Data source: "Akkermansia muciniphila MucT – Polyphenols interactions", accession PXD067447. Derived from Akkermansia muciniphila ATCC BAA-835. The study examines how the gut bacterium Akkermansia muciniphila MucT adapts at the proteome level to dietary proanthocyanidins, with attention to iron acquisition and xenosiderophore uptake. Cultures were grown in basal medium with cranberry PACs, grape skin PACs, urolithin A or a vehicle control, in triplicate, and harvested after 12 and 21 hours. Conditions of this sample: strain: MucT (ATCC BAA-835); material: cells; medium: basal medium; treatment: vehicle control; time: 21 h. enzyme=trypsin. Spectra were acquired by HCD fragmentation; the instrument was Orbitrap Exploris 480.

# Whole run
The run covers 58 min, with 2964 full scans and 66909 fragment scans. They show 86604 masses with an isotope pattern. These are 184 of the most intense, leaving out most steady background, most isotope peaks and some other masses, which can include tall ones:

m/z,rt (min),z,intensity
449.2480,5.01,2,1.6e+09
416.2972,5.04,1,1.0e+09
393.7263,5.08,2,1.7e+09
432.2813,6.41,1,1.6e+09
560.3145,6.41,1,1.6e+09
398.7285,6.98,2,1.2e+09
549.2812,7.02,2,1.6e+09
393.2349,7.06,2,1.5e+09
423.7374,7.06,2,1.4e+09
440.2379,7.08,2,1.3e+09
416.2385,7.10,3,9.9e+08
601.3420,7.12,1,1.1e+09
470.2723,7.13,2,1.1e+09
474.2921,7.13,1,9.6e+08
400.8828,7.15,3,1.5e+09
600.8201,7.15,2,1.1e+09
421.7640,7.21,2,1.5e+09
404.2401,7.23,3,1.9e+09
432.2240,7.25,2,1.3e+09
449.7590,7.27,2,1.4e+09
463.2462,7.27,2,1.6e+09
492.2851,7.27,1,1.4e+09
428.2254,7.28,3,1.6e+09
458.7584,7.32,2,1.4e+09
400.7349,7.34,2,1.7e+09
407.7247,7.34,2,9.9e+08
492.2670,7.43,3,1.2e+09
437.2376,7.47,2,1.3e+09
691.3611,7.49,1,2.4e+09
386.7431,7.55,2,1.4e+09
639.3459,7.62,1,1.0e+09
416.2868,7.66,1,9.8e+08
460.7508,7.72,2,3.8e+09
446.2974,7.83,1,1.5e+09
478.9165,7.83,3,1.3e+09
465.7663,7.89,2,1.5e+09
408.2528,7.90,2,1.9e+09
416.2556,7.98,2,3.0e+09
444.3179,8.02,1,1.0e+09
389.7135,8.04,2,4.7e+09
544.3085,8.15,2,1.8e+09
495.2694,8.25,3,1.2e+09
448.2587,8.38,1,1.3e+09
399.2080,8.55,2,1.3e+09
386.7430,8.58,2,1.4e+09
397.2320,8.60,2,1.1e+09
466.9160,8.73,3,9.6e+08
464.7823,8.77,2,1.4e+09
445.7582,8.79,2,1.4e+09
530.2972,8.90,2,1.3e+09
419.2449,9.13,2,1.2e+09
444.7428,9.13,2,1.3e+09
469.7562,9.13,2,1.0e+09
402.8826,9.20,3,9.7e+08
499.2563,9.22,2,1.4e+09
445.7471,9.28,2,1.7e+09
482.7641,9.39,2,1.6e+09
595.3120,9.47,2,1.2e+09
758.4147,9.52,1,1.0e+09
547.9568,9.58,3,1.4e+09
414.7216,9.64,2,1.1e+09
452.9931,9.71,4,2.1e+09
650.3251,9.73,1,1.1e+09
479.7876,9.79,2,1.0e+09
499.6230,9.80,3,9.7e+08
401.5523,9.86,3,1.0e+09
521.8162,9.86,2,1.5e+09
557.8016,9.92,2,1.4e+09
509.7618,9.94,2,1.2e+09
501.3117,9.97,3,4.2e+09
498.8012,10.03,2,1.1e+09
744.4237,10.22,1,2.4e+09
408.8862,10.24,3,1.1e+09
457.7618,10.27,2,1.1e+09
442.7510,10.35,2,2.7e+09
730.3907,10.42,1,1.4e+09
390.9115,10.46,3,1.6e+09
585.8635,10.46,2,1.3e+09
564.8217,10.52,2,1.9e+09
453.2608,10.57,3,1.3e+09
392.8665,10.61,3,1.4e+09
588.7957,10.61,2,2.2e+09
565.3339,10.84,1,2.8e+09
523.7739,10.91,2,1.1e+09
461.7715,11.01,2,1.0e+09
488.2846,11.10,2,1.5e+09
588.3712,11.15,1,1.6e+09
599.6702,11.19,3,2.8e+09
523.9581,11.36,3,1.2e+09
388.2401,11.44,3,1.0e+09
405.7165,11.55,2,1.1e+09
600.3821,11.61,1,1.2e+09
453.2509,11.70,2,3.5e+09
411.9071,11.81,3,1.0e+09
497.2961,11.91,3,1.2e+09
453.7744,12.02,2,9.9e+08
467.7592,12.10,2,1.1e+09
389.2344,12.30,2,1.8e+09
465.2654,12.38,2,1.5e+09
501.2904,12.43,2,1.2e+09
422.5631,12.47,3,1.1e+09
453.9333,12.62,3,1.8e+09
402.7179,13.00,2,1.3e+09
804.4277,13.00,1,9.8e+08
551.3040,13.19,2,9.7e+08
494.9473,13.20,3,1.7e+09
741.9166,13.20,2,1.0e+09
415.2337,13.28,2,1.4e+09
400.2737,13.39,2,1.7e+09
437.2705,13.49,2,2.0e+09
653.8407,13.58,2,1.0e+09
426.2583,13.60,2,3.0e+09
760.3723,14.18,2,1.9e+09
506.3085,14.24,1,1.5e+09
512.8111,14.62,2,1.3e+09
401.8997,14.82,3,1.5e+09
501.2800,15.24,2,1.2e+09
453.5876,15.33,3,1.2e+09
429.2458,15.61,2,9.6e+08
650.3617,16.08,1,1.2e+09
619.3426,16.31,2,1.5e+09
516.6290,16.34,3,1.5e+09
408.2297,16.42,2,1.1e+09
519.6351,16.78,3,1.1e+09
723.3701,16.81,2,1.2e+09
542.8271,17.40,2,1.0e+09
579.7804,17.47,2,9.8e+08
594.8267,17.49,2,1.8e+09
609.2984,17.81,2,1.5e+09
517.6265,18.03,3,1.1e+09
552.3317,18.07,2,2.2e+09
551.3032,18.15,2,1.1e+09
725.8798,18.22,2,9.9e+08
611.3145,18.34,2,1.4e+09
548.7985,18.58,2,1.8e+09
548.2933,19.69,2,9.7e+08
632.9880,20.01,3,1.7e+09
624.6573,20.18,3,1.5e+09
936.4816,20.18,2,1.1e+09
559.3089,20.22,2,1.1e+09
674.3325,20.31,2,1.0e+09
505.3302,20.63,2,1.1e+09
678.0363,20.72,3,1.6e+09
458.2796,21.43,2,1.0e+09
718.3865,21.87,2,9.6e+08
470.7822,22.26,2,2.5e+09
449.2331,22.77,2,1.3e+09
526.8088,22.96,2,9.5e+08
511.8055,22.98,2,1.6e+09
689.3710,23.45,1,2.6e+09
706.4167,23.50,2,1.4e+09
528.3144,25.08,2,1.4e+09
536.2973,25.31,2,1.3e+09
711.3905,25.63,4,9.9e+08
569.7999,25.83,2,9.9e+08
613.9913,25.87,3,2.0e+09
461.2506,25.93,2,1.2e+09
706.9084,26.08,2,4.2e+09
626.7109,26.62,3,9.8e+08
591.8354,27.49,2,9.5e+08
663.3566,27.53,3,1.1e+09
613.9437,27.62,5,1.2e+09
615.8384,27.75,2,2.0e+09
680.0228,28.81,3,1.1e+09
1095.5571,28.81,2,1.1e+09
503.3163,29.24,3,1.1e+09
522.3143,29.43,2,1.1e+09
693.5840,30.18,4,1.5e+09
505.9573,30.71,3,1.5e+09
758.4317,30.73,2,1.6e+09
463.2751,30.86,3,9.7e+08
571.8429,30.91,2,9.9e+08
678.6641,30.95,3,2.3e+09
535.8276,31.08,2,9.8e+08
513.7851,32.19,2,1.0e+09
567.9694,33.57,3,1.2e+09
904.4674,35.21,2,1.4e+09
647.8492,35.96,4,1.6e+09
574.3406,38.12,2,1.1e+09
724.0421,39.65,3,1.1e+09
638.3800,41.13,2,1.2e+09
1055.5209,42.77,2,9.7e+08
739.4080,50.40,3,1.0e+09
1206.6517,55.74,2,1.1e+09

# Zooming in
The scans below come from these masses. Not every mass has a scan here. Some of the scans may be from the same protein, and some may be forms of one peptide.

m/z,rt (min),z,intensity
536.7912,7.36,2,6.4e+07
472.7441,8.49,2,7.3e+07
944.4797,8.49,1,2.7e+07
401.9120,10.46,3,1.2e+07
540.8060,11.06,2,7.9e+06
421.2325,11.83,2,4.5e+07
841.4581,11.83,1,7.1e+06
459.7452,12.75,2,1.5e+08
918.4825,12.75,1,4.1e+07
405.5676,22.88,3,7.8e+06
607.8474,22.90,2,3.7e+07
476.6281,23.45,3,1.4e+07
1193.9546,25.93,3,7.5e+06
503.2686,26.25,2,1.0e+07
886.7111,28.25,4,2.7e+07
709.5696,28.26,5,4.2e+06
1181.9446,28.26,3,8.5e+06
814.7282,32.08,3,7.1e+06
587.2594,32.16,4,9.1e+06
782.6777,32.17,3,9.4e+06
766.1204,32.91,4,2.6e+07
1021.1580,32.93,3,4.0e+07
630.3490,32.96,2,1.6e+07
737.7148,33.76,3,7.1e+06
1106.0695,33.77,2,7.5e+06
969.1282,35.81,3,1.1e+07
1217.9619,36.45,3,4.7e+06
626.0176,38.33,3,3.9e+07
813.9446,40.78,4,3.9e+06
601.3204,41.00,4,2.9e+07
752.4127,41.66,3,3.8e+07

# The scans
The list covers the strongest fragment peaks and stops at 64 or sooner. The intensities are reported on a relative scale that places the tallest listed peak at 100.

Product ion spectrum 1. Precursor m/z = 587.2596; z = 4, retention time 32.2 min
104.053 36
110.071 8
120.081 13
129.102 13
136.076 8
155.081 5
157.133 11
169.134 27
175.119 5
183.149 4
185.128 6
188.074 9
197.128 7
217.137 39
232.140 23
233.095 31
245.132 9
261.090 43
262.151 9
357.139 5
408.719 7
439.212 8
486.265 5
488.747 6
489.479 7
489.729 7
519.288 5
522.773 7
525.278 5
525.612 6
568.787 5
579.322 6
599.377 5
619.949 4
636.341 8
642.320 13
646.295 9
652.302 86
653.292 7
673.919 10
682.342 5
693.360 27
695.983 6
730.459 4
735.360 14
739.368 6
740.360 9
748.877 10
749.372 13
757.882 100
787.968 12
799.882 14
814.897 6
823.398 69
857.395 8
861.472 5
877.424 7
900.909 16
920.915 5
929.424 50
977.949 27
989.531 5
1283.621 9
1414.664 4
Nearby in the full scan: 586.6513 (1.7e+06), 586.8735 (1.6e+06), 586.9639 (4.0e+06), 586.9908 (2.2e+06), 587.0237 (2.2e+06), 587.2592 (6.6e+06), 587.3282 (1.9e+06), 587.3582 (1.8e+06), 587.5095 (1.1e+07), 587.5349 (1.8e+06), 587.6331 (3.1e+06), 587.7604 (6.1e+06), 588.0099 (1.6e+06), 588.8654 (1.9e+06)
Fragment matches: immonium M = 104.053; immonium F = 120.081; PG internal = 155.081; y1 = 175.119; a2 = 233.095; b2 = 261.090; y2 = 262.151; PGSD internal = 357.139; y16 4+ = 489.479; y16 4+ isotope = 489.729; y4 = 519.288; y9 2+ = 568.787; y15 3+ = 619.949; y10 2+ = 642.320; y16 3+ = 652.302; y17 3+ = 695.983; y11 2+ = 735.360; y12 2+ = 799.882; y13 2+ = 857.395; y14 2+ = 900.909; y15-NH3 2+ = 920.915; y15 2+ = 929.424; y16 2+ = 977.949
Best candidate: MEMPGSDEWFMRQAMKESR - 99%
From: tRNA-specific adenosine deaminase (tadA, B2UR34)

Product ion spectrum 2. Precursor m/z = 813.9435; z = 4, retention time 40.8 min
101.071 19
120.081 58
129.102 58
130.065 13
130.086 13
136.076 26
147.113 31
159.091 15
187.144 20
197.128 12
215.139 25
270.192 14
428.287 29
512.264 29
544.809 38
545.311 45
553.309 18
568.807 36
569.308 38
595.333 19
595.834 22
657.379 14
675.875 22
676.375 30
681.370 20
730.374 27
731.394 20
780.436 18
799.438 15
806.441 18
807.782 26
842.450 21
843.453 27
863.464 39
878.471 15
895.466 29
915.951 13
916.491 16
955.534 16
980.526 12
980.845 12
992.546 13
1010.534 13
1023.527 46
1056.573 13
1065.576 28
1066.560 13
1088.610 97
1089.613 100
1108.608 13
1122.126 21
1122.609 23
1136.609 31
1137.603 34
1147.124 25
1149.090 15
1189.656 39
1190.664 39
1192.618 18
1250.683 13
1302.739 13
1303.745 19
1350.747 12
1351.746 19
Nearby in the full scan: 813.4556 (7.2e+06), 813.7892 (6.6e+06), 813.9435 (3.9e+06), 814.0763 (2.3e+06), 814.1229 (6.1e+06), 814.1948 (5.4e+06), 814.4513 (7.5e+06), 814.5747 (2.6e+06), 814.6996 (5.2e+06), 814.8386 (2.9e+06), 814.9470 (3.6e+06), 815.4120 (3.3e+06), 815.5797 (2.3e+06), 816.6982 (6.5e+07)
Fragment matches: immonium Q = 101.071; immonium F = 120.081; y1-H2O = 129.102; y1-NH3 = 130.086; immonium Y = 136.076; y1 = 147.113; a2 = 187.144; b2-H2O = 197.128; b2 = 215.139; y4 = 428.287; y11-H2O 2+ = 553.309; y8 = 806.441; y9 = 863.464; y27 3+ = 980.526; y10 = 1010.534; b19-H2O 2+ = 1056.573; b19 2+ = 1065.576; b20 2+ = 1122.126; y21 2+ = 1149.090; y22 2+ = 1192.618
Best candidate: LTVSLLNKSPNVQDLRYMGIFGGSAYPIAK - 90%
From: Membrane protein insertase YidC (yidC, B2URJ4)
Apparently also in the isolation window: RIPADQVDQLLTPIFDREAIK (3+, m/z 813.45): b2 = 270.192; b6 = 681.370; b7 = 780.436; y7 = 878.471; b8 = 895.466; b9 = 1023.527; y9 = 1088.610; b10 = 1136.609; y10 = 1189.656; y11 = 1302.739; b12 = 1350.747

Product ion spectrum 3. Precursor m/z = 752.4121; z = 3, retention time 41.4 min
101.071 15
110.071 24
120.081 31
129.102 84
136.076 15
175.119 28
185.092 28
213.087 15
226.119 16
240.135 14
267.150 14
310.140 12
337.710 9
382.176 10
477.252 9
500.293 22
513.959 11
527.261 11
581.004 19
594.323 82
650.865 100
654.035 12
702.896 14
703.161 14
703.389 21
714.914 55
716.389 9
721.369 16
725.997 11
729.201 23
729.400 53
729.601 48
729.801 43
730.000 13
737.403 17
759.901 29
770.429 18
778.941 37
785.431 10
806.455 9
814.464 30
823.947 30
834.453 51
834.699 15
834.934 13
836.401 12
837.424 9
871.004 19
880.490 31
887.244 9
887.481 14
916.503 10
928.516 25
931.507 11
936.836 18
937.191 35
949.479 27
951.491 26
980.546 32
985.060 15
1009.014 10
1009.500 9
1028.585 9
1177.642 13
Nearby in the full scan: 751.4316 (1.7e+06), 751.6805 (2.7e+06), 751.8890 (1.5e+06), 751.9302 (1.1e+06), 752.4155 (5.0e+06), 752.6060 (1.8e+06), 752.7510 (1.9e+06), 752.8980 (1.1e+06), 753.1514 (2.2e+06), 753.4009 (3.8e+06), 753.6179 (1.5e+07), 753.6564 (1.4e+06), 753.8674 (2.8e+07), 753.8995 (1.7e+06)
Fragment matches: immonium F = 120.081; immonium Y = 136.076; y1 = 175.119; a2 = 267.150; b3 = 382.176; b4-H2O = 477.252; y17 3+ = 654.035; y12 2+ = 716.389; y13 2+ = 759.901; y14 2+ = 823.947; y15 2+ = 880.490; y7-NH3 = 887.481; y16-NH3 2+ = 928.516; y17 2+ = 980.546
Best candidate: FFSLLKSLGLEDRIYAPER via the M+1 peak - 90%
From: Polysaccharide pyruvyl transferase domain-containing protein (Amuc_2095, B2UPM6)

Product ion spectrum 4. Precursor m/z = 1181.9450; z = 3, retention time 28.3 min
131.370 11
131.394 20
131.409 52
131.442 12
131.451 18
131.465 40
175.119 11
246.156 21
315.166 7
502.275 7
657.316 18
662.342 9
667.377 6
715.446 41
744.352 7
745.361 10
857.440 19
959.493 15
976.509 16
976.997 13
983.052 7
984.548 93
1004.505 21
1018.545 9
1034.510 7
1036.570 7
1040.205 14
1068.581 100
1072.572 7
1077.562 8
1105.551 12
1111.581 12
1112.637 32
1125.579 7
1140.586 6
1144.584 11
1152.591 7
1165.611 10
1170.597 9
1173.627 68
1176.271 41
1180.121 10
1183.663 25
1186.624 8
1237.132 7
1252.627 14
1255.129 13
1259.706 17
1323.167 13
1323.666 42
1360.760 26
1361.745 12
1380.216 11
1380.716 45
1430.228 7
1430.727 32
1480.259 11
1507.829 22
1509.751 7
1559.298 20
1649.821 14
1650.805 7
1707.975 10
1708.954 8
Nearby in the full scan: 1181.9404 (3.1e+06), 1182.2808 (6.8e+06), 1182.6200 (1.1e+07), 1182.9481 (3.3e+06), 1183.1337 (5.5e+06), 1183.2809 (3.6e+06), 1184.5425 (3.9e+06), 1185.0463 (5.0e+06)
Fragment matches: y1 = 175.119; b4 = 315.166; y4 = 502.275; y11 2+ = 662.342; b8-H2O = 667.377; y6 = 745.361; y8 = 959.493; y17 2+ = 976.509; b11 = 1036.570; y9 = 1072.572; b23-H2O 2+ = 1170.597; p-NH3 3+ = 1176.271; y10 = 1186.624; y23 2+ = 1323.167; y11 = 1323.666; y25 2+ = 1430.228; y13 = 1509.751; y30-H2O 2+ = 1649.821
Best candidate: IGGSIGTVTLHNDIVDSQKVADHNITINEAQQR - 90%
From: Membrane protein insertase YidC (yidC, B2URJ4)
Apparently also in the isolation window: IDGNKESLFTFKPGDVKLEAR (2+, m/z 1182.63): y2 = 246.156; y6 = 715.446; b7 = 744.352; b8 = 857.440; y9 = 984.548; b9 = 1004.505; b10 = 1105.551; b11 = 1252.627; y12 = 1360.760; b12 = 1380.716; y13 = 1507.829

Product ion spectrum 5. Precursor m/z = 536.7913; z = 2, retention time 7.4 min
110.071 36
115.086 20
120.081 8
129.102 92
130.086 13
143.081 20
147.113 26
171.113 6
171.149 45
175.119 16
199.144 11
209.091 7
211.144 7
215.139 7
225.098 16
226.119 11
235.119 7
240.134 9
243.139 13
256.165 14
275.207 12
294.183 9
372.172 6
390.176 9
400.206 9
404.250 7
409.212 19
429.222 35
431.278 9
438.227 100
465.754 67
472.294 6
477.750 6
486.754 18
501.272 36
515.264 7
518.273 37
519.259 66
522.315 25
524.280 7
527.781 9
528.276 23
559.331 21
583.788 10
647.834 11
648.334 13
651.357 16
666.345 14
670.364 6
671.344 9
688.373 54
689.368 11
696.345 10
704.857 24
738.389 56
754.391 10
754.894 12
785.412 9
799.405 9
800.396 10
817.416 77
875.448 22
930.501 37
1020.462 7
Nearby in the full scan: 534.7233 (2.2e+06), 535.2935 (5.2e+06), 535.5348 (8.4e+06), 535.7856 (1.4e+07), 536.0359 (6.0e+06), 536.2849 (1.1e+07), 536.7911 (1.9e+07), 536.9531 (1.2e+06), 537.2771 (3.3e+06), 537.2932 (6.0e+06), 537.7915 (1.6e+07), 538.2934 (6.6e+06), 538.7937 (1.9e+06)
Fragment matches: a2 = 115.086; y1-H2O = 129.102; y1-NH3 = 130.086; b2 = 143.081; y1 = 147.113; b3 = 256.165; y6-H2O 2+ = 400.206; y6 2+ = 409.212; y7 2+ = 465.754; y8 2+ = 501.272; p-H2O 2+ = 527.781; p-NH3 2+ = 528.276; y4 = 559.331; y5-H2O = 670.364; y5-NH3 = 671.344; y5 = 688.373; y6-H2O = 799.405; y6-NH3 = 800.396; y6 = 817.416; y7 = 930.501
Best candidate: AALEEQQRK - 99%
From: Membrane protein insertase YidC (yidC, B2URJ4)
Apparently also in the isolation window: TPHSEPLHR (2+, m/z 537.28): y1 = 175.119; y4 = 522.315; y5 = 651.357; y6 = 738.389; y7 = 875.448

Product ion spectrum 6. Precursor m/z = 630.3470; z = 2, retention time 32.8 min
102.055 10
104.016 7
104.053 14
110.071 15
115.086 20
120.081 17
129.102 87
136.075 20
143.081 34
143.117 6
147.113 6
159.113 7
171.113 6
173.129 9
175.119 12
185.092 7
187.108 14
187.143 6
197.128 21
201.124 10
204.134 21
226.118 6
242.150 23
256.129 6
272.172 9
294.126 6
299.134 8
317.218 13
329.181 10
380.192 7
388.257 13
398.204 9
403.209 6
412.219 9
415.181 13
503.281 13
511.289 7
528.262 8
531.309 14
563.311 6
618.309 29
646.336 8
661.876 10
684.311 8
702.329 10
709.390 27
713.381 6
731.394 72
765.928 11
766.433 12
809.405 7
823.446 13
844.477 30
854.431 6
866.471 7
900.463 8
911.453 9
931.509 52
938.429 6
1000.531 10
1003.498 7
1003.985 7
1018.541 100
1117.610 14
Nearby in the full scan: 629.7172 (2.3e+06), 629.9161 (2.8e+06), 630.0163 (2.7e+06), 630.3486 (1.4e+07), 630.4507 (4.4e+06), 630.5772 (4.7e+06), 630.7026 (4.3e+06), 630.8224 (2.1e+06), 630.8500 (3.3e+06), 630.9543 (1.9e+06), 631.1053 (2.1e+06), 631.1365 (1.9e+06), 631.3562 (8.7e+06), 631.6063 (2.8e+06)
Fragment matches: a2 = 115.086; y1-H2O = 129.102; b2 = 143.081; AV-CO internal = 143.117; y1 = 147.113; AV internal = 171.113; SI-CO internal = 173.129; y2-NH3 = 187.108; SI internal = 201.124; y2 = 204.134; b3 = 242.150; y3 = 317.218; b4 = 329.181; y4 = 388.257; b5-H2O = 398.204; LDDA internal = 415.181; y5 = 503.281; b6-H2O = 511.289; y6 = 618.309; y7-H2O = 713.381; y7 = 731.394; y8 = 844.477; b9-H2O = 854.431; y9 = 931.509; y10-H2O = 1000.531; y10 = 1018.541; y11 = 1117.610
Best candidate: AAVSSILDDAIGK - 99%
From: Anion transporter (Amuc_0859, B2UQF7)

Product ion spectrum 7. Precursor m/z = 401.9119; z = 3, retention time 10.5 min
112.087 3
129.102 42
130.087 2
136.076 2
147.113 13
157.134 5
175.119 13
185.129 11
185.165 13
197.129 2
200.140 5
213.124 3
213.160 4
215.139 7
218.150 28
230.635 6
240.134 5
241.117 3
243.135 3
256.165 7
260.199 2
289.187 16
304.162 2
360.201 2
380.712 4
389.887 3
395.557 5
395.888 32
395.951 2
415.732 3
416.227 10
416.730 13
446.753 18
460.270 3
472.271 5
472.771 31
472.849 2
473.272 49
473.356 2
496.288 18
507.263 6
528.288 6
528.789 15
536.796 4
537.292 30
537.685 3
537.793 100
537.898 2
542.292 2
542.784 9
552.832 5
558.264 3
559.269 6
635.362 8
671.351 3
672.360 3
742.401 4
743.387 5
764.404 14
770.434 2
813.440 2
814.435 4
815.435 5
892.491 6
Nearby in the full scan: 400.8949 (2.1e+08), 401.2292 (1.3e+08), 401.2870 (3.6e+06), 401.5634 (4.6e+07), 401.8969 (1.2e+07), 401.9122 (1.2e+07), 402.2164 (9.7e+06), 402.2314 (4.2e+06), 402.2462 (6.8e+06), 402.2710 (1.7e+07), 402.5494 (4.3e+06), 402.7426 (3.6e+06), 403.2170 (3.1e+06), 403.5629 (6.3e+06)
Fragment matches: immonium R-NH3 = 112.087; y1 = 175.119; a2 = 185.165; b2 = 213.160; y3 = 360.201; y7 2+ = 446.753; y8 2+ = 496.288; y4 = 507.263; y9 2+ = 552.832; y5 = 635.362; y6 = 764.404; y7 = 892.491
Best candidate: VIVKEKFNAR - 99%
From: Hemolysin A (Amuc_1825, B2UN32)

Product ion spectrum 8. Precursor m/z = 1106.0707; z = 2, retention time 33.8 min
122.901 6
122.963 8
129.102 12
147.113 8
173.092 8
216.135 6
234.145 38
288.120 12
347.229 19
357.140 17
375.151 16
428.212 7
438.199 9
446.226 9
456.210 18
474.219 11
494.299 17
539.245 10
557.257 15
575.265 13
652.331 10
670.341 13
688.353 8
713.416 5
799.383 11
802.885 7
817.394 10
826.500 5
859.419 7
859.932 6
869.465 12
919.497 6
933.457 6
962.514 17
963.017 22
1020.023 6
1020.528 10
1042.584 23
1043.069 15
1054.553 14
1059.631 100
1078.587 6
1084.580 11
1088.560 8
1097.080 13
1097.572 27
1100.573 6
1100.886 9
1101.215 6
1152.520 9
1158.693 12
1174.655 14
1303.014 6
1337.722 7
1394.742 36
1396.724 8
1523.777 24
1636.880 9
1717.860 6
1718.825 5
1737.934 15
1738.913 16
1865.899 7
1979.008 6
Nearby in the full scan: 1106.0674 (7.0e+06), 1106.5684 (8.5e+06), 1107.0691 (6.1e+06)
Fragment matches: y1-H2O = 129.102; y1 = 147.113; b2 = 173.092; y2-H2O = 216.135; y2 = 234.145; b3 = 288.120; y3 = 347.229; b4-H2O = 357.140; b4 = 375.151; a5 = 446.226; b5-H2O = 456.210; b5 = 474.219; y4 = 494.299; b6-H2O = 557.257; b6 = 575.265; b7-H2O = 670.341; b7 = 688.353; b8-H2O = 799.383; b15 2+ = 802.885; b8 = 817.394; b16 2+ = 859.419; y15 2+ = 869.465; y17 2+ = 962.514; y17 2+ isotope = 963.017; y18 2+ = 1020.023; y18 2+ isotope = 1020.528; y9 = 1059.631; p-H2O 2+ = 1097.080; p-NH3 2+ = 1097.572; b11 = 1152.520; y10 = 1174.655; y11 = 1337.722; y12 = 1394.742; y13 = 1523.777; y14 = 1636.880; b16 = 1717.860; y15 = 1737.934
Best candidate: TADSVTLEGYDPARQLFISK - 99%
From: Membrane protein insertase YidC (yidC, B2URJ4)

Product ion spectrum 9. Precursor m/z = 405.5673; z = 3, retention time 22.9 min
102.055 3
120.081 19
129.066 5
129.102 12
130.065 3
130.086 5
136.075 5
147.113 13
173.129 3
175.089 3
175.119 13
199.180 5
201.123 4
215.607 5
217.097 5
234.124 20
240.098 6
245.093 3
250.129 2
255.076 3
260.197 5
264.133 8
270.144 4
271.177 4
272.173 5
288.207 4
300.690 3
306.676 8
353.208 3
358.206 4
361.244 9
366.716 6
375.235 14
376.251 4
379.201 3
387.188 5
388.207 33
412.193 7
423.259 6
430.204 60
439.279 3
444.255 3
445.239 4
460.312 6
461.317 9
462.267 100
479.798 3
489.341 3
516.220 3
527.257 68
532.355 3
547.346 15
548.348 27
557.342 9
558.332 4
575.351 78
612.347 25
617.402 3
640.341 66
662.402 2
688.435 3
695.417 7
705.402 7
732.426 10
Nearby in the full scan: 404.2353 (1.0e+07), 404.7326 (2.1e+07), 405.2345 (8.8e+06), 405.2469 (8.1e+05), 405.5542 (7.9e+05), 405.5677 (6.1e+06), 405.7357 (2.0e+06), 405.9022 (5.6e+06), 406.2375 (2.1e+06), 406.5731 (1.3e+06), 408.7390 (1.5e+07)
Fragment matches: LS-CO internal = 173.129; y1 = 175.119; LS internal = 201.123; b4 2+ = 215.607; b5 2+ = 264.133; y2-NH3 = 271.177; y2 = 288.207; y3-NH3 = 358.206; y3 = 375.235; b4-H2O = 412.193; b4 = 430.204; y4-H2O = 444.255; y4-NH3 = 445.239; y4 = 462.267; b5 = 527.257; y5-H2O = 557.342; y5 = 575.351; a6 = 612.347; b6 = 640.341; y6 = 688.435
Best candidate: TRGDPLLSSLR - 99%
From: UBA/THIF-type NAD/FAD binding protein (Amuc_0073, B2ULC9)

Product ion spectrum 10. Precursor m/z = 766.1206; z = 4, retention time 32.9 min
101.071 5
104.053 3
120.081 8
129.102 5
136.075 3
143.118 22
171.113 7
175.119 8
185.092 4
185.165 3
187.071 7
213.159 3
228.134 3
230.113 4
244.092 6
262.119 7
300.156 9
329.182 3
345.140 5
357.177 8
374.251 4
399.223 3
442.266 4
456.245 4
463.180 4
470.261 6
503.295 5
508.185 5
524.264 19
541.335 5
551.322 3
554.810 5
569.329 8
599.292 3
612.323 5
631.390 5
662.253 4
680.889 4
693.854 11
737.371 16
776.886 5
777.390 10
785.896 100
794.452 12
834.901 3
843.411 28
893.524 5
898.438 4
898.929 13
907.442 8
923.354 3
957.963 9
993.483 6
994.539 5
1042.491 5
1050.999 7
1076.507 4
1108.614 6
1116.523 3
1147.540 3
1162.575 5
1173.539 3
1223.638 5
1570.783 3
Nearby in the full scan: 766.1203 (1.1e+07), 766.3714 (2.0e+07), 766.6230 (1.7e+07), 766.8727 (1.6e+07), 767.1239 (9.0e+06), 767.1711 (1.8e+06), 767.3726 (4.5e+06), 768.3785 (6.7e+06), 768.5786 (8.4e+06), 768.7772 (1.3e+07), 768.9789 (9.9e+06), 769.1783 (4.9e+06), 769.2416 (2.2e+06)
Fragment matches: immonium Q = 101.071; immonium M = 104.053; immonium F = 120.081; immonium Y = 136.075; a2 = 143.118; b2 = 171.113; y1 = 175.119; PS internal = 185.092; LV-CO internal = 185.165; GE internal = 187.071; LV internal = 213.159; b3 = 228.134; TQ internal = 230.113; QD internal = 244.092; FN internal = 262.119; IGE internal = 300.156; a4 = 329.182; TQD internal = 345.140; b4 = 357.177; y3 = 374.251; GELV internal = 399.223; a5 = 442.266; DPSY internal = 463.180; b5 = 470.261; y4 = 503.295; FNMD internal = 508.185; y13 3+ = 524.264; a6 = 541.335; b6-H2O = 551.322; y9 2+ = 554.810; b6 = 569.329; y10 2+ = 612.323; y5 = 631.390; y11 2+ = 693.854; y12 2+ = 737.371; y13-H2O 2+ = 776.886; y13-NH3 2+ = 777.390; y13 2+ = 785.896; y6 = 794.452; y14-NH3 2+ = 834.901; y14 2+ = 843.411; y7 = 893.524; y15-H2O 2+ = 898.438; y15-NH3 2+ = 898.929; y15 2+ = 907.442; y16 2+ = 957.963; y17 2+ = 993.483; y18-NH3 2+ = 1042.491; y18 2+ = 1050.999; b10 = 1076.507; y9 = 1108.614; y19 2+ = 1116.523; b11 = 1147.540; y20 2+ = 1173.539; y10 = 1223.638; y13 = 1570.783
Best candidate: GIGELVFNMDATQDPSYDNTVYKEAKR - 99%
From: Membrane protein insertase YidC (yidC, B2URJ4)

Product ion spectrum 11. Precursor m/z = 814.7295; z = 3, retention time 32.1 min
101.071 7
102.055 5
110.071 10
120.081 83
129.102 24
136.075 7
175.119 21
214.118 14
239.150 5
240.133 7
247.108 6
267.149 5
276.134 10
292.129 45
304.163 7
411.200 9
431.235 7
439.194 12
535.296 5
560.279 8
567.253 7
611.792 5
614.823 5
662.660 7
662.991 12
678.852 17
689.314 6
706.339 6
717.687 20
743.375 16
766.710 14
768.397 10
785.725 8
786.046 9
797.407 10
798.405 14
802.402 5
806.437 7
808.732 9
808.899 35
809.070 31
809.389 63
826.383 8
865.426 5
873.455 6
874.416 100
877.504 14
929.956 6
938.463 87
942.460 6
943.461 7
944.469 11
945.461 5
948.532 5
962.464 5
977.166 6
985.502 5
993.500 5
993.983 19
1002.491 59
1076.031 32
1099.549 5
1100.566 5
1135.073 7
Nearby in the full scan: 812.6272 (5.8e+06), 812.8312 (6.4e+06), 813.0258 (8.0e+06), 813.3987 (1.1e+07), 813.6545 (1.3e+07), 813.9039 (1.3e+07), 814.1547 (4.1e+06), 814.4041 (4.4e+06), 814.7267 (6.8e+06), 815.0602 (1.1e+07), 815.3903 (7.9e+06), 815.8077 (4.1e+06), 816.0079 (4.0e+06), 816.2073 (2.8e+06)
Fragment matches: immonium Q = 101.071; immonium E = 102.055; immonium F = 120.081; y1 = 175.119; FQ internal = 276.134; b3 = 292.129; a4 = 411.200; y3 = 431.235; b4 = 439.194; y4 = 560.279; b5 = 567.253; y10 2+ = 614.823; y11 2+ = 678.852; y5 = 689.314; y17 3+ = 717.687; y12 2+ = 743.375; y18 3+ = 766.710; y6 = 802.402; p-H2O 3+ = 808.732; y13 2+ = 808.899; b7 = 826.383; y7 = 873.455; y14 2+ = 874.416; y15-NH3 2+ = 929.956; y15 2+ = 938.463; y8 = 944.469; y16-H2O 2+ = 993.500; y16-NH3 2+ = 993.983; y16 2+ = 1002.491; y17 2+ = 1076.031; y9 = 1100.566
Best candidate: SGFFQKMMEQQRAALEEQQR - 99%
From: Membrane protein insertase YidC (yidC, B2URJ4)

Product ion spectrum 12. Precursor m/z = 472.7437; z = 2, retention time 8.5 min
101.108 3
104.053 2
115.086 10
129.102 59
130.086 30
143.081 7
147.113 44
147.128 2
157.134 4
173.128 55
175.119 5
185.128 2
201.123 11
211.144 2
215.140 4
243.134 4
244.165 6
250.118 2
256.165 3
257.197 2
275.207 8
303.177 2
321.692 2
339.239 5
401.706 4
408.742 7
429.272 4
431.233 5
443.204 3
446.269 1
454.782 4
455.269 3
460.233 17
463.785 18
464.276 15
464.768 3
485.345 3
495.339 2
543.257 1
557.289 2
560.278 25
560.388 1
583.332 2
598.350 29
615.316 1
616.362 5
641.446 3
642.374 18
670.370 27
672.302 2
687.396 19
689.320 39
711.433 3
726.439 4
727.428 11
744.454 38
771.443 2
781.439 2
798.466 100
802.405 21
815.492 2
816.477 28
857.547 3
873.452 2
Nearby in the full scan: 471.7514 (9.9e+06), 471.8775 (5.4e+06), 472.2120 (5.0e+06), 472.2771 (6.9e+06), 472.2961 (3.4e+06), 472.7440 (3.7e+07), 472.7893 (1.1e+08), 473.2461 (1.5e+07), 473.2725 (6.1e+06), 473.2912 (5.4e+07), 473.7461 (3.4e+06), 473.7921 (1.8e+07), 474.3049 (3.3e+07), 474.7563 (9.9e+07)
Relative to scan 5, this peptide measures about 128.10 Da lighter. Recurring here: that scan's b2 and b3. Moved by the same mass, divided by the ion's charge: that scan's y4 to 431.233 (y3 here), y5 to 560.278 (y4 here), y6 to 689.320 (y5 here), y7 to 802.405 (y6 here), y7 2+ to 401.706 (y6 2+ here).
Fragment matches: a2 = 115.086; b2 = 143.081; y1 = 175.119; b3 = 256.165; y2 = 303.177; y6 2+ = 401.706; y3 = 431.233; y4-NH3 = 543.257; y4 = 560.278; y5 = 689.320; y6 = 802.405
Best candidate: AALEEQQR - 99%
From: Membrane protein insertase YidC (yidC, B2URJ4)

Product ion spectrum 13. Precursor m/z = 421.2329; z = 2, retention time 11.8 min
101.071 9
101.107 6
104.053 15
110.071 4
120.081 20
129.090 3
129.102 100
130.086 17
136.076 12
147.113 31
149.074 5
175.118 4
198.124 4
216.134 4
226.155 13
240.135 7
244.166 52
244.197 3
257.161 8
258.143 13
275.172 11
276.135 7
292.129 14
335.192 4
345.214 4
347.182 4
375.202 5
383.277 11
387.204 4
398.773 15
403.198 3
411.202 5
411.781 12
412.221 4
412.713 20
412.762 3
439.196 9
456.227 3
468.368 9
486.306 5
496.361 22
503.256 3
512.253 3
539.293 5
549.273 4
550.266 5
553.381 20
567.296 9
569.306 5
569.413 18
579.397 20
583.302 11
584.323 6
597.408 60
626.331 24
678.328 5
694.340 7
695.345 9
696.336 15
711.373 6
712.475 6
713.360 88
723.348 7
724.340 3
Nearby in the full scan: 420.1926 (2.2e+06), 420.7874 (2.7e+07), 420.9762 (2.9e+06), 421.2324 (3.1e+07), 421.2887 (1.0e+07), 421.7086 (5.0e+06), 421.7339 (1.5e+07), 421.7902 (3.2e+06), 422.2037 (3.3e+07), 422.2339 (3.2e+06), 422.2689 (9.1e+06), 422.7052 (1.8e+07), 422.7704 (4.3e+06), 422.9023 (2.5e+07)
Fragment matches: immonium Q = 101.071; a1 = 101.107; immonium F = 120.081; y1-H2O = 129.102; y1-NH3 = 130.086; y1 = 147.113; b2-H2O = 198.124; b2 = 216.134; y2-H2O = 257.161; y2-NH3 = 258.143; y2 = 275.172; SGF internal = 292.129; b4-NH3 = 403.198; p-H2O 2+ = 412.221; p-NH3 2+ = 412.713; SGFF internal = 439.196; b5-H2O = 549.273; b5-NH3 = 550.266; b5 = 567.296; y4 = 569.306; y5 = 626.331; b6-NH3 = 678.328; b6 = 695.345; y6-NH3 = 696.336; y6 = 713.360
Best candidate: KSGFFQK - 99%
From: Membrane protein insertase YidC (yidC, B2URJ4)
Apparently also in the isolation window: RIIITPK (2+, m/z 420.79): y2 = 244.166; y3 = 345.214; b3 = 383.277; b4 = 496.361; b5 = 597.408

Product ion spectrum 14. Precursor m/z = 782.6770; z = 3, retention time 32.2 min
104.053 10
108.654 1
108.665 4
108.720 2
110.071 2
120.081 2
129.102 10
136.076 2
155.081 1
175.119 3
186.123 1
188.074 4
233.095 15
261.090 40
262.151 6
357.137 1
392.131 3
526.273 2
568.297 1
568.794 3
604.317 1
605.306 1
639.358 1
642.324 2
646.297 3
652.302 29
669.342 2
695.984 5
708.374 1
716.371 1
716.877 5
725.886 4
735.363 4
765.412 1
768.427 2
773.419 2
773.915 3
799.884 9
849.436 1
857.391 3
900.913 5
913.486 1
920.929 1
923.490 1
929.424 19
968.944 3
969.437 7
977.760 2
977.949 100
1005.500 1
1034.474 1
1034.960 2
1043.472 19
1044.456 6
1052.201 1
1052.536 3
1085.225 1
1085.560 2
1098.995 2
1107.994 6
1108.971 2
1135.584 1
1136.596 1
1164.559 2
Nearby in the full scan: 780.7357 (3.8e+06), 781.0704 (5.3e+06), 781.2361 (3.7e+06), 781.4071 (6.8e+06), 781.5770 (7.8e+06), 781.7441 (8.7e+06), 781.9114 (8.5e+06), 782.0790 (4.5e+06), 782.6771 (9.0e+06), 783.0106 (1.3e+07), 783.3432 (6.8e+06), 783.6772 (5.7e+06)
The same neutral mass as scan 1, in a different charge state and at about the same time. Shared peaks include scan 1's y11 2+, y12 2+, y13 2+, y14 2+, y15 2+, y16 2+, y16 3+ and y17 3+.
Fragment matches: immonium M = 104.053; immonium F = 120.081; PG internal = 155.081; y1 = 175.119; a2 = 233.095; b2 = 261.090; y2 = 262.151; b3 = 392.131; y9 2+ = 568.794; y10 2+ = 642.324; y16 3+ = 652.302; y17 3+ = 695.984; y11 2+ = 735.363; y12 2+ = 799.884; y7 = 849.436; y13 2+ = 857.391; y14 2+ = 900.913; y15 2+ = 929.424; y16-H2O 2+ = 968.944; y16-NH3 2+ = 969.437; y16 2+ = 977.949; y17-H2O 2+ = 1034.474; y17-NH3 2+ = 1034.960; y17 2+ = 1043.472; y18-H2O 2+ = 1098.995; y18 2+ = 1107.994
Best candidate: MEMPGSDEWFMRQAMKESR - 99%
From: tRNA-specific adenosine deaminase (tadA, B2UR34)

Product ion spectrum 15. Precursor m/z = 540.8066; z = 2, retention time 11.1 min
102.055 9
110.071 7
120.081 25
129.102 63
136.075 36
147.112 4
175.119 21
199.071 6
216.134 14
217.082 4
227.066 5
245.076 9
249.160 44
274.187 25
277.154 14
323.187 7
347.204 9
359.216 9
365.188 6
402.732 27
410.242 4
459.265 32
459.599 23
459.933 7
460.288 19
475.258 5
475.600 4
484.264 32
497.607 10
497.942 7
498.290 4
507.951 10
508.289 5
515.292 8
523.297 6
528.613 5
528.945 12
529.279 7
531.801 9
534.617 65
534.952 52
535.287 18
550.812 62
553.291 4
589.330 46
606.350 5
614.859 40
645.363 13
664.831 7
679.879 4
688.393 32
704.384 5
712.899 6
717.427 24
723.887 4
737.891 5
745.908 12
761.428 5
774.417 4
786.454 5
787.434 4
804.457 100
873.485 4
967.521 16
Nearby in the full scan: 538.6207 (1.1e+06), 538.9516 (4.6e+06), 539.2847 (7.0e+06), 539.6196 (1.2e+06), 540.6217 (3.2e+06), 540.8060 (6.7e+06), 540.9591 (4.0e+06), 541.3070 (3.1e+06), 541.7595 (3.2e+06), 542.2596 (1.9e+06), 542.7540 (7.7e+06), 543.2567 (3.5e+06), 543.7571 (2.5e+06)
Fragment matches: immonium E = 102.055; immonium Y = 136.075; y1 = 175.119; a2 = 249.160; b2 = 277.154; y3 = 347.204; y6 2+ = 359.216; y7 2+ = 402.732; y4 = 460.288; b4-NH3 = 475.258; y8 2+ = 484.264; p-H2O 2+ = 531.801; y5 = 589.330; y6 = 717.427; y7-H2O = 786.454; y7-NH3 = 787.434; y7 = 804.457; y8 = 967.521
Best candidate: LYSKEITAR - 99%
From: Anion transporter (Amuc_0859, B2UQF7)

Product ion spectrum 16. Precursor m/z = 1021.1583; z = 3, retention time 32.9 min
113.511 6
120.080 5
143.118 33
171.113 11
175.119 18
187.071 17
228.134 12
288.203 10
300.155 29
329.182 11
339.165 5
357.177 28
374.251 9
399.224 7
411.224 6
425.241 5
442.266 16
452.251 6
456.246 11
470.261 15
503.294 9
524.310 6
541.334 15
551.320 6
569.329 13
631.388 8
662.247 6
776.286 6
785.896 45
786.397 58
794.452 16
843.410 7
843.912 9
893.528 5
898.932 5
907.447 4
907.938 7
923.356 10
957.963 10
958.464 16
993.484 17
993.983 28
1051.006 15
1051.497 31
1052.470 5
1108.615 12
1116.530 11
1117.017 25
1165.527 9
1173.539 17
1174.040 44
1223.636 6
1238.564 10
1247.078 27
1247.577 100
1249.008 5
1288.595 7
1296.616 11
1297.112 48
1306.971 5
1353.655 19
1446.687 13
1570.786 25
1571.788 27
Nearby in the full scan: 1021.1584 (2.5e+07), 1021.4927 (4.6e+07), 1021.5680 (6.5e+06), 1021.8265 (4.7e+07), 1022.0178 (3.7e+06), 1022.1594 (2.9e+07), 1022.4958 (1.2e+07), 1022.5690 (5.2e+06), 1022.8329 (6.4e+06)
Same neutral mass as scan 10, at another charge and at about the same time. Shared peaks include that scan's y10, y13, y13 2+, y14 2+, y15 2+, y16 2+, y17 2+ and y20 2+.
Fragment matches: immonium F = 120.080; a2 = 143.118; b2 = 171.113; y1 = 175.119; GE internal = 187.071; b3 = 228.134; IGE internal = 300.155; a4 = 329.182; b4-H2O = 339.165; b4 = 357.177; y3 = 374.251; GELV internal = 399.224; a5 = 442.266; b5-H2O = 452.251; b5 = 470.261; y4 = 503.294; a6 = 541.334; b6-H2O = 551.320; b6 = 569.329; y5 = 631.388; y13 2+ = 785.896; y13 2+ isotope = 786.397; y6 = 794.452; y14 2+ = 843.410; y14 2+ isotope = 843.912; y7 = 893.528; y15-NH3 2+ = 898.932; y15 2+ = 907.447; y16 2+ = 957.963; y16 2+ isotope = 958.464; y17 2+ = 993.484; y17 2+ isotope = 993.983; y9 = 1108.615; y20 2+ = 1173.539; y20 2+ isotope = 1174.040; y10 = 1223.636; y21-NH3 2+ = 1238.564; y21 2+ = 1247.078; y22 2+ = 1296.616; y13 = 1570.786; y13 isotope = 1571.788
Best candidate: GIGELVFNMDATQDPSYDNTVYKEAKR - 99%
From: Membrane protein insertase YidC (yidC, B2URJ4)

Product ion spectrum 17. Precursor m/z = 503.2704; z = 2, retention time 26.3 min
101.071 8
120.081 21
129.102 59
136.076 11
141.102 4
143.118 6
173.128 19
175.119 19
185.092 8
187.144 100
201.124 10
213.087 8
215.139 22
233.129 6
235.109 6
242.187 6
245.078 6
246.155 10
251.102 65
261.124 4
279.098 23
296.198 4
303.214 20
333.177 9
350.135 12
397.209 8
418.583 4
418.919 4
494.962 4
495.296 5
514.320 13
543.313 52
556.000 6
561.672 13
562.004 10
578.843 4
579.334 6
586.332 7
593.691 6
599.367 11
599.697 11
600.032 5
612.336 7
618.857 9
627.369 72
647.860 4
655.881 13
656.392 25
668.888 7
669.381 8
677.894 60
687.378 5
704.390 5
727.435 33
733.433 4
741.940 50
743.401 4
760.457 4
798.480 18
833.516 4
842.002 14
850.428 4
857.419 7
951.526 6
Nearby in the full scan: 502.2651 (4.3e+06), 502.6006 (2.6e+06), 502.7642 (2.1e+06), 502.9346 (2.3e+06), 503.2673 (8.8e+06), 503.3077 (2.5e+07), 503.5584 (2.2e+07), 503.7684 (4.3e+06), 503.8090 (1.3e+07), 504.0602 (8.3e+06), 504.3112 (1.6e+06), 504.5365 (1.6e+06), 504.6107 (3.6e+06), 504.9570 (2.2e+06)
Fragment matches: y1-H2O = 129.102; immonium Y = 136.076; a2 = 251.102; b2 = 279.098; y3 = 333.177; b3 = 350.135; PLGE internal = 397.209; y5 = 543.313; y6 = 656.392; y7 = 727.435
Best candidate: DYALPLGEK - 90%
From: UBA/THIF-type NAD/FAD binding protein (Amuc_0073, B2ULC9)

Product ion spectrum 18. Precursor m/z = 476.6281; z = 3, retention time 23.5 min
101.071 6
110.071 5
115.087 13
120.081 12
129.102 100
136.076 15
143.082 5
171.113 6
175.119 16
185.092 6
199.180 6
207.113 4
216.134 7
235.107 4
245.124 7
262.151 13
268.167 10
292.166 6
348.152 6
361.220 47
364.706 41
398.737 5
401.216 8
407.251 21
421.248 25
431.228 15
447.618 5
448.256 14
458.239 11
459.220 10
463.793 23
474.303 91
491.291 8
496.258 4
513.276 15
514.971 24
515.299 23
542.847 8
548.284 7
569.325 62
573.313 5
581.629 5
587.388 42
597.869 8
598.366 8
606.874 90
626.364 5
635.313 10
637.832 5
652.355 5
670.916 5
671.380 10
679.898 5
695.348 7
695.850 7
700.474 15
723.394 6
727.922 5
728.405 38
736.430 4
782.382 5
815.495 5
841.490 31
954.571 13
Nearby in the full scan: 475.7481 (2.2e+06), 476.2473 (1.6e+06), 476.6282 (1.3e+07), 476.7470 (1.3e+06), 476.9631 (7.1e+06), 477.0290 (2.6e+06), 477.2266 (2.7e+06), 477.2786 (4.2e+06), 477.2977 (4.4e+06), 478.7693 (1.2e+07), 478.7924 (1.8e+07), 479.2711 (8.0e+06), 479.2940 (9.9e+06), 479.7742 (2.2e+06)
Fragment matches: immonium Q = 101.071; y1 = 175.119; b2 = 216.134; y2-NH3 = 245.124; y2 = 262.151; y3 = 361.220; b6 2+ = 364.706; b7 2+ = 421.248; y11 3+ = 447.618; y4 = 474.303; QRLD internal = 513.276; y9 2+ = 542.847; y5 = 587.388; y10-H2O 2+ = 597.869; y10-NH3 2+ = 598.366; y10 2+ = 606.874; y11 2+ = 670.916; y6 = 700.474; b6 = 728.405; y7 = 815.495; b7 = 841.490; b8 = 954.571
Best candidate: SKQRLDILLVSR - 99%
From: Hemolysin A (Amuc_1825, B2UN32)

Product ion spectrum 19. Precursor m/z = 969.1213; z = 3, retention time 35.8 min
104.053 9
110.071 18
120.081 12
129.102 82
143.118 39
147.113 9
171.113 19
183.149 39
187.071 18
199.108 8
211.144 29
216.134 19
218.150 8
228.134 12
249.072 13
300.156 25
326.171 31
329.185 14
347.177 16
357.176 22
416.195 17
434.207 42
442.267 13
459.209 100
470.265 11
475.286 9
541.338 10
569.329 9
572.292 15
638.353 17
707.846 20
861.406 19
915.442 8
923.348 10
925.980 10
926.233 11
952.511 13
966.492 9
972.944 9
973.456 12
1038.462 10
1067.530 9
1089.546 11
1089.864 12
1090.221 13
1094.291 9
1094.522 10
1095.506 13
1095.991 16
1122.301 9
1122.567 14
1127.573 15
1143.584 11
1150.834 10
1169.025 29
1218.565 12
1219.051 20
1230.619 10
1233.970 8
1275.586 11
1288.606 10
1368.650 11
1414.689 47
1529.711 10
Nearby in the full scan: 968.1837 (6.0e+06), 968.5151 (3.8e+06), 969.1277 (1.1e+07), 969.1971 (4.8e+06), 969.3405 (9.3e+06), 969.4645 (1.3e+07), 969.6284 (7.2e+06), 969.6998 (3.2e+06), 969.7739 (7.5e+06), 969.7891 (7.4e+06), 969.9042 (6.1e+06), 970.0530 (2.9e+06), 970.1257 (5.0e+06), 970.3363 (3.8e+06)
Compared with scan 16, the neutral mass is about 156.11 Da lighter. The peaks in common include that scan's b2, b3, b4, b5 and b6. Shifted by that mass: scan 16's y5 to 475.286 (y4 here), y6 to 638.353 (y5 here), y9 to 952.511 (y8 here), y10 to 1067.530 (y9 here), y13 to 1414.689 (y12 here).
Fragment matches: immonium M = 104.053; immonium F = 120.081; y1-H2O = 129.102; a2 = 143.118; y1 = 147.113; b2 = 171.113; y2 = 218.150; b3 = 228.134; IGE internal = 300.156; y3-H2O = 329.185; b4 = 357.176; a5 = 442.267; b5 = 470.265; y4 = 475.286; a6 = 541.338; b6 = 569.329; y5 = 638.353; y12 2+ = 707.846; y16 2+ = 915.442; y8 = 952.511; y17 2+ = 972.944; y18 2+ = 1038.462; y9 = 1067.530; y20 2+ = 1169.025; y21 2+ = 1218.565; y10 = 1230.619; y12 = 1414.689; y13 = 1529.711
Best candidate: GIGELVFNMDATQDPSYDNTVYKEAK - 99%
From: Membrane protein insertase YidC (yidC, B2URJ4)

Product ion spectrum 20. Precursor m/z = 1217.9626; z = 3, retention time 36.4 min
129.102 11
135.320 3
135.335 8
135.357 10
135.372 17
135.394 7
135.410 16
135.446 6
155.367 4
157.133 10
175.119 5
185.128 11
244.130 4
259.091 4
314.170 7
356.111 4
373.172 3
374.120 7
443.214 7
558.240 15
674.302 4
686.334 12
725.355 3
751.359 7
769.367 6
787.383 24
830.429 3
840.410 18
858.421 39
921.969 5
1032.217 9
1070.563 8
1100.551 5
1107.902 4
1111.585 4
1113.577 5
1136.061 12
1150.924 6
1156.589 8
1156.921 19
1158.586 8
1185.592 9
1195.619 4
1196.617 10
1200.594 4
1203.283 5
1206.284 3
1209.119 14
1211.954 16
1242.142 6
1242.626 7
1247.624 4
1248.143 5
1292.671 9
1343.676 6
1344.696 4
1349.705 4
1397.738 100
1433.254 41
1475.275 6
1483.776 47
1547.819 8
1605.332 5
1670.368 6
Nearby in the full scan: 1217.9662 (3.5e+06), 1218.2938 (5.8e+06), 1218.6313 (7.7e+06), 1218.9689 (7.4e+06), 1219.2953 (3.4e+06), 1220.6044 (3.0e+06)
Fragment matches: a2 = 157.133; y1 = 175.119; b2 = 185.128; DK internal = 244.130; EE internal = 259.091; b3 = 314.170; EED-H2O internal = 356.111; EDK internal = 373.172; EED internal = 374.120; b4 = 443.214; b5 = 558.240; b6 = 686.334; b7-H2O = 769.367; b7 = 787.383; a8 = 830.429; b8-H2O = 840.410; b8 = 858.421; y18 2+ = 1100.551; y29 3+ = 1113.577; y19 2+ = 1136.061; y30 3+ = 1156.589; y30 3+ isotope = 1156.921; y9 = 1158.586; y20 2+ = 1185.592; p-H2O 3+ = 1211.954; y21 2+ = 1242.142; y22 2+ = 1292.671; y24 2+ = 1397.738; y25 2+ = 1433.254; y26-NH3 2+ = 1475.275; y26 2+ = 1483.776; y27 2+ = 1547.819; y28 2+ = 1605.332
Best candidate: ALEEDKTAPITLVATQEVNGRQEPFITYTFNR - 90%
From: Membrane protein insertase YidC (yidC, B2URJ4)

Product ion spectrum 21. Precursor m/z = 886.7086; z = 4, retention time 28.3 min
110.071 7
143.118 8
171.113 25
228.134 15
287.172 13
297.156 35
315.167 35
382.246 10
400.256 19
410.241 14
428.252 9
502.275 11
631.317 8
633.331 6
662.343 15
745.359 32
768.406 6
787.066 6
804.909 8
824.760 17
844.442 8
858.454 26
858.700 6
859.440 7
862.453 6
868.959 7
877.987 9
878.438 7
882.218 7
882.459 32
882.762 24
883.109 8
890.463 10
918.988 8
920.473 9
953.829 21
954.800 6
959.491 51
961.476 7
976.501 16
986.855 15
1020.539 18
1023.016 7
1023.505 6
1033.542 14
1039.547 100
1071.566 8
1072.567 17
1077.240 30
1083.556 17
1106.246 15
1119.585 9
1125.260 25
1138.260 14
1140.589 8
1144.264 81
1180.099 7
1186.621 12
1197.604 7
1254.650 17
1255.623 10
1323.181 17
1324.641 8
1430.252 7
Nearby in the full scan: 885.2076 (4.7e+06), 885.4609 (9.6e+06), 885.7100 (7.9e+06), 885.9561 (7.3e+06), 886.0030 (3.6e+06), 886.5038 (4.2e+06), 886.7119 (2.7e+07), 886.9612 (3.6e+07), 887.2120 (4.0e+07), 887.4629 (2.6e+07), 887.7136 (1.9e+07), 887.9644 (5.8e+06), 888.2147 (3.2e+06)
The same neutral mass as scan 4, in a different charge state and at about the same time. The peaks in common include that scan's y4, y6, y8, y9, y10, y11 2+, y17 2+ and y23 2+.
Fragment matches: immonium H = 110.071; a2 = 143.118; b2 = 171.113; b3 = 228.134; a4 = 287.172; b4-H2O = 297.156; b4 = 315.167; a5 = 400.256; b5-H2O = 410.241; b5 = 428.252; y4 = 502.275; y5 = 631.317; b13 2+ = 633.331; y11 2+ = 662.343; y6 = 745.359; y14 2+ = 804.909; b24 3+ = 824.760; y7 = 858.454; b25 3+ = 862.453; y15 2+ = 868.959; p-H2O 4+ = 882.218; p-NH3 4+ = 882.459; y25 3+ = 953.829; y8 = 959.491; y17 2+ = 976.501; y26 3+ = 986.855; y27 3+ = 1020.539; y28 3+ = 1039.547; y9 = 1072.567; y29 3+ = 1077.240; y19 2+ = 1083.556; y30 3+ = 1106.246; y31 3+ = 1125.260; y32 3+ = 1144.264; y10 = 1186.621; y21 2+ = 1197.604; y22 2+ = 1254.650; y23 2+ = 1323.181
Best candidate: IGGSIGTVTLHNDIVDSQKVADHNITINEAQQR - 99%
From: Membrane protein insertase YidC (yidC, B2URJ4)

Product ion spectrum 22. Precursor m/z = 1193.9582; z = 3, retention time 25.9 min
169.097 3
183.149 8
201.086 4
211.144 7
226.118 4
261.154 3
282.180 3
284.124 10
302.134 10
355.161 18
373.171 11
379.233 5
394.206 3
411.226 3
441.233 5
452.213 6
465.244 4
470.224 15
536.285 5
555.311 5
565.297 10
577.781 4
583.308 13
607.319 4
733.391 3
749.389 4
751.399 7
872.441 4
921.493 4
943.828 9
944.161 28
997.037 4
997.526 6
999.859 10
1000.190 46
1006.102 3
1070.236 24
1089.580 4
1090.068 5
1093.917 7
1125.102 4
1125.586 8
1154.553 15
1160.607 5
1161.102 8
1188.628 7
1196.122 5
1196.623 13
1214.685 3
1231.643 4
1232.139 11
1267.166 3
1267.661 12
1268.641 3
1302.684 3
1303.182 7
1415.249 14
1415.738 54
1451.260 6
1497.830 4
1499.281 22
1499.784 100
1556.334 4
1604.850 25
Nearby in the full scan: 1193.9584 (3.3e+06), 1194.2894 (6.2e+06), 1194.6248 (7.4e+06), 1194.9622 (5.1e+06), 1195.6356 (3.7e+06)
Fragment matches: b2 = 201.086; PGA internal = 226.118; y2 = 261.154; API internal = 282.180; b3-H2O = 284.124; b3 = 302.134; b4-H2O = 355.161; b4 = 373.171; APIP internal = 379.233; PAPQ internal = 394.206; b5-H2O = 452.213; PAPQA internal = 465.244; b5 = 470.224; PAPQAA internal = 536.285; a6 = 555.311; b6-H2O = 565.297; b6 = 583.308; b8-H2O = 733.391; b8 = 751.399; y8 = 872.441; y21 2+ = 997.037; y23 2+ = 1089.580; y24 2+ = 1125.102; y25 2+ = 1160.607; b26 2+ = 1161.102; y26 2+ = 1196.122; b27 2+ = 1196.623; y27 2+ = 1231.643; y27 2+ isotope = 1232.139; y28 2+ = 1267.166; y29 2+ = 1302.684; y29 2+ isotope = 1303.182; y31 2+ = 1415.249; y33 2+ = 1499.281
Best candidate: AETAPIPAPQAAAAAANAPVAGVRPGAGTSAPEQASVNK - 90%
From: Membrane protein insertase YidC (yidC, B2URJ4)

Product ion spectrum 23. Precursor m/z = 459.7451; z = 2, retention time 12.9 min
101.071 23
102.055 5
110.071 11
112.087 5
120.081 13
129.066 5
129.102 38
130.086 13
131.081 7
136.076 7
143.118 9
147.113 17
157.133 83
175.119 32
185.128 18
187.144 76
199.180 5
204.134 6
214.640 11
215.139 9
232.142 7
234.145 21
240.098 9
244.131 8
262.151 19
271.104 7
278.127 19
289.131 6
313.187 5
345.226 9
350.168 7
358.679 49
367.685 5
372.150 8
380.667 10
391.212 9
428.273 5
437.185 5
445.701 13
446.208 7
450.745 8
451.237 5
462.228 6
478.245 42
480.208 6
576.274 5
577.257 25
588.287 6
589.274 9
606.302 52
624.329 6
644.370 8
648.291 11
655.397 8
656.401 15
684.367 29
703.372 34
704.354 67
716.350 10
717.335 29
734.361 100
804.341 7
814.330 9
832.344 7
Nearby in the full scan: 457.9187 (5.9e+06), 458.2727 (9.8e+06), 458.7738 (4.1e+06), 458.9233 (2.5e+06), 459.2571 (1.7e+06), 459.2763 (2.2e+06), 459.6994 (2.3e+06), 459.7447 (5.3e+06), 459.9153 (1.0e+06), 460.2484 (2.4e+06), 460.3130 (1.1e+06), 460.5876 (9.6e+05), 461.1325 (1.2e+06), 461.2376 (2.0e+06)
Fragment matches: immonium Q = 101.071; immonium R-NH3 = 112.087; a2 = 157.133; y1 = 175.119; b2 = 185.128; y2 = 278.127; b3 = 313.187; y6-H2O 2+ = 358.679; y6 2+ = 367.685; y3 = 391.212; y4 = 478.245; y5-H2O = 588.287; y5-NH3 = 589.274; y5 = 606.302; b6-NH3 = 624.329; y6-H2O = 716.350; y6-NH3 = 717.335; y6 = 734.361
Best candidate: AIQQSICR - 99%
From: Polysaccharide pyruvyl transferase domain-containing protein (Amuc_2095, B2UPM6)

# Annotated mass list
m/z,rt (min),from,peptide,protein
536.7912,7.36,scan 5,AALEEQQRK,yidC
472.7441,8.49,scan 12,AALEEQQR,yidC
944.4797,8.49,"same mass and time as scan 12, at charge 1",AALEEQQR,yidC
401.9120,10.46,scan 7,VIVKEKFNAR,Hemolysin A (B2UN32)
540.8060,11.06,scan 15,LYSKEITAR,Anion transporter (B2UQF7)
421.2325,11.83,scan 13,KSGFFQK,yidC
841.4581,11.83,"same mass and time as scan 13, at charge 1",KSGFFQK,yidC
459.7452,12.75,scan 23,AIQQSICR,Polysaccharide pyruvyl transferase domain-containing protein (B2UPM6)
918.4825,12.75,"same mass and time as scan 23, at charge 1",AIQQSICR,Polysaccharide pyruvyl transferase domain-containing protein (B2UPM6)
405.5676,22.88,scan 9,TRGDPLLSSLR,UBA/THIF-type NAD/FAD binding protein (B2ULC9)
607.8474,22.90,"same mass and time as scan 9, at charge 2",TRGDPLLSSLR,UBA/THIF-type NAD/FAD binding protein (B2ULC9)
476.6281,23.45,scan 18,SKQRLDILLVSR,Hemolysin A (B2UN32)
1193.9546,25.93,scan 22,AETAPIPAPQAAAAAANAPVAGVRPGAGTSAPEQASVNK,yidC
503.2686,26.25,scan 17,DYALPLGEK,UBA/THIF-type NAD/FAD binding protein (B2ULC9)
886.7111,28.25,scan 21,IGGSIGTVTLHNDIVDSQKVADHNITINEAQQR,yidC
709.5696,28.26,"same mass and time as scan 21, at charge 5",IGGSIGTVTLHNDIVDSQKVADHNITINEAQQR,yidC
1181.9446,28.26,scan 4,IGGSIGTVTLHNDIVDSQKVADHNITINEAQQR,yidC
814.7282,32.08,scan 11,SGFFQKMMEQQRAALEEQQR,yidC
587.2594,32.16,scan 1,MEMPGSDEWFMRQAMKESR,tadA
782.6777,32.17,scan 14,MEMPGSDEWFMRQAMKESR,tadA
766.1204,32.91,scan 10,GIGELVFNMDATQDPSYDNTVYKEAKR,yidC
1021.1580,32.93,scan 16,GIGELVFNMDATQDPSYDNTVYKEAKR,yidC
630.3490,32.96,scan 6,AAVSSILDDAIGK,Anion transporter (B2UQF7)
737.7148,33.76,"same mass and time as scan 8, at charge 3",TADSVTLEGYDPARQLFISK,yidC
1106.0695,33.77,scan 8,TADSVTLEGYDPARQLFISK,yidC
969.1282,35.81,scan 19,GIGELVFNMDATQDPSYDNTVYKEAK,yidC
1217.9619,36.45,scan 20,ALEEDKTAPITLVATQEVNGRQEPFITYTFNR,yidC
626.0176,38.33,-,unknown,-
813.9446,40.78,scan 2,LTVSLLNKSPNVQDLRYMGIFGGSAYPIAK,yidC
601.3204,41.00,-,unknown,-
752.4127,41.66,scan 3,FFSLLKSLGLEDRIYAPER via the M+1 peak,Polysaccharide pyruvyl transferase domain-containing protein (B2UPM6)

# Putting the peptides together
- Scans 2, 4, 5, 8, 10, 11, 12, 13, 16, 19, 20, 21 and 22: 11 peptides of Membrane protein insertase YidC (yidC, B2URJ4). These scans cover residues 28-178, 202-231 and 594-615 of its 628 residues.
- Scans 3 and 23: 2 peptides of Polysaccharide pyruvyl transferase domain-containing protein (Amuc_2095, B2UPM6). These scans cover residues 333-351 and 385-392 of its 394 residues.
- Scans 6 and 15: 2 peptides of Anion transporter (Amuc_0859, B2UQF7). These scans cover residues 89-101 and 178-186 of its 579 residues.
- Scans 7 and 18: 2 peptides of Hemolysin A (Amuc_1825, B2UN32). These scans cover residues 2-13 and 125-134 of its 242 residues.
- Scans 9 and 17: 2 peptides of UBA/THIF-type NAD/FAD binding protein (Amuc_0073, B2ULC9). These scans cover residues 166-176 and 182-190 of its 264 residues.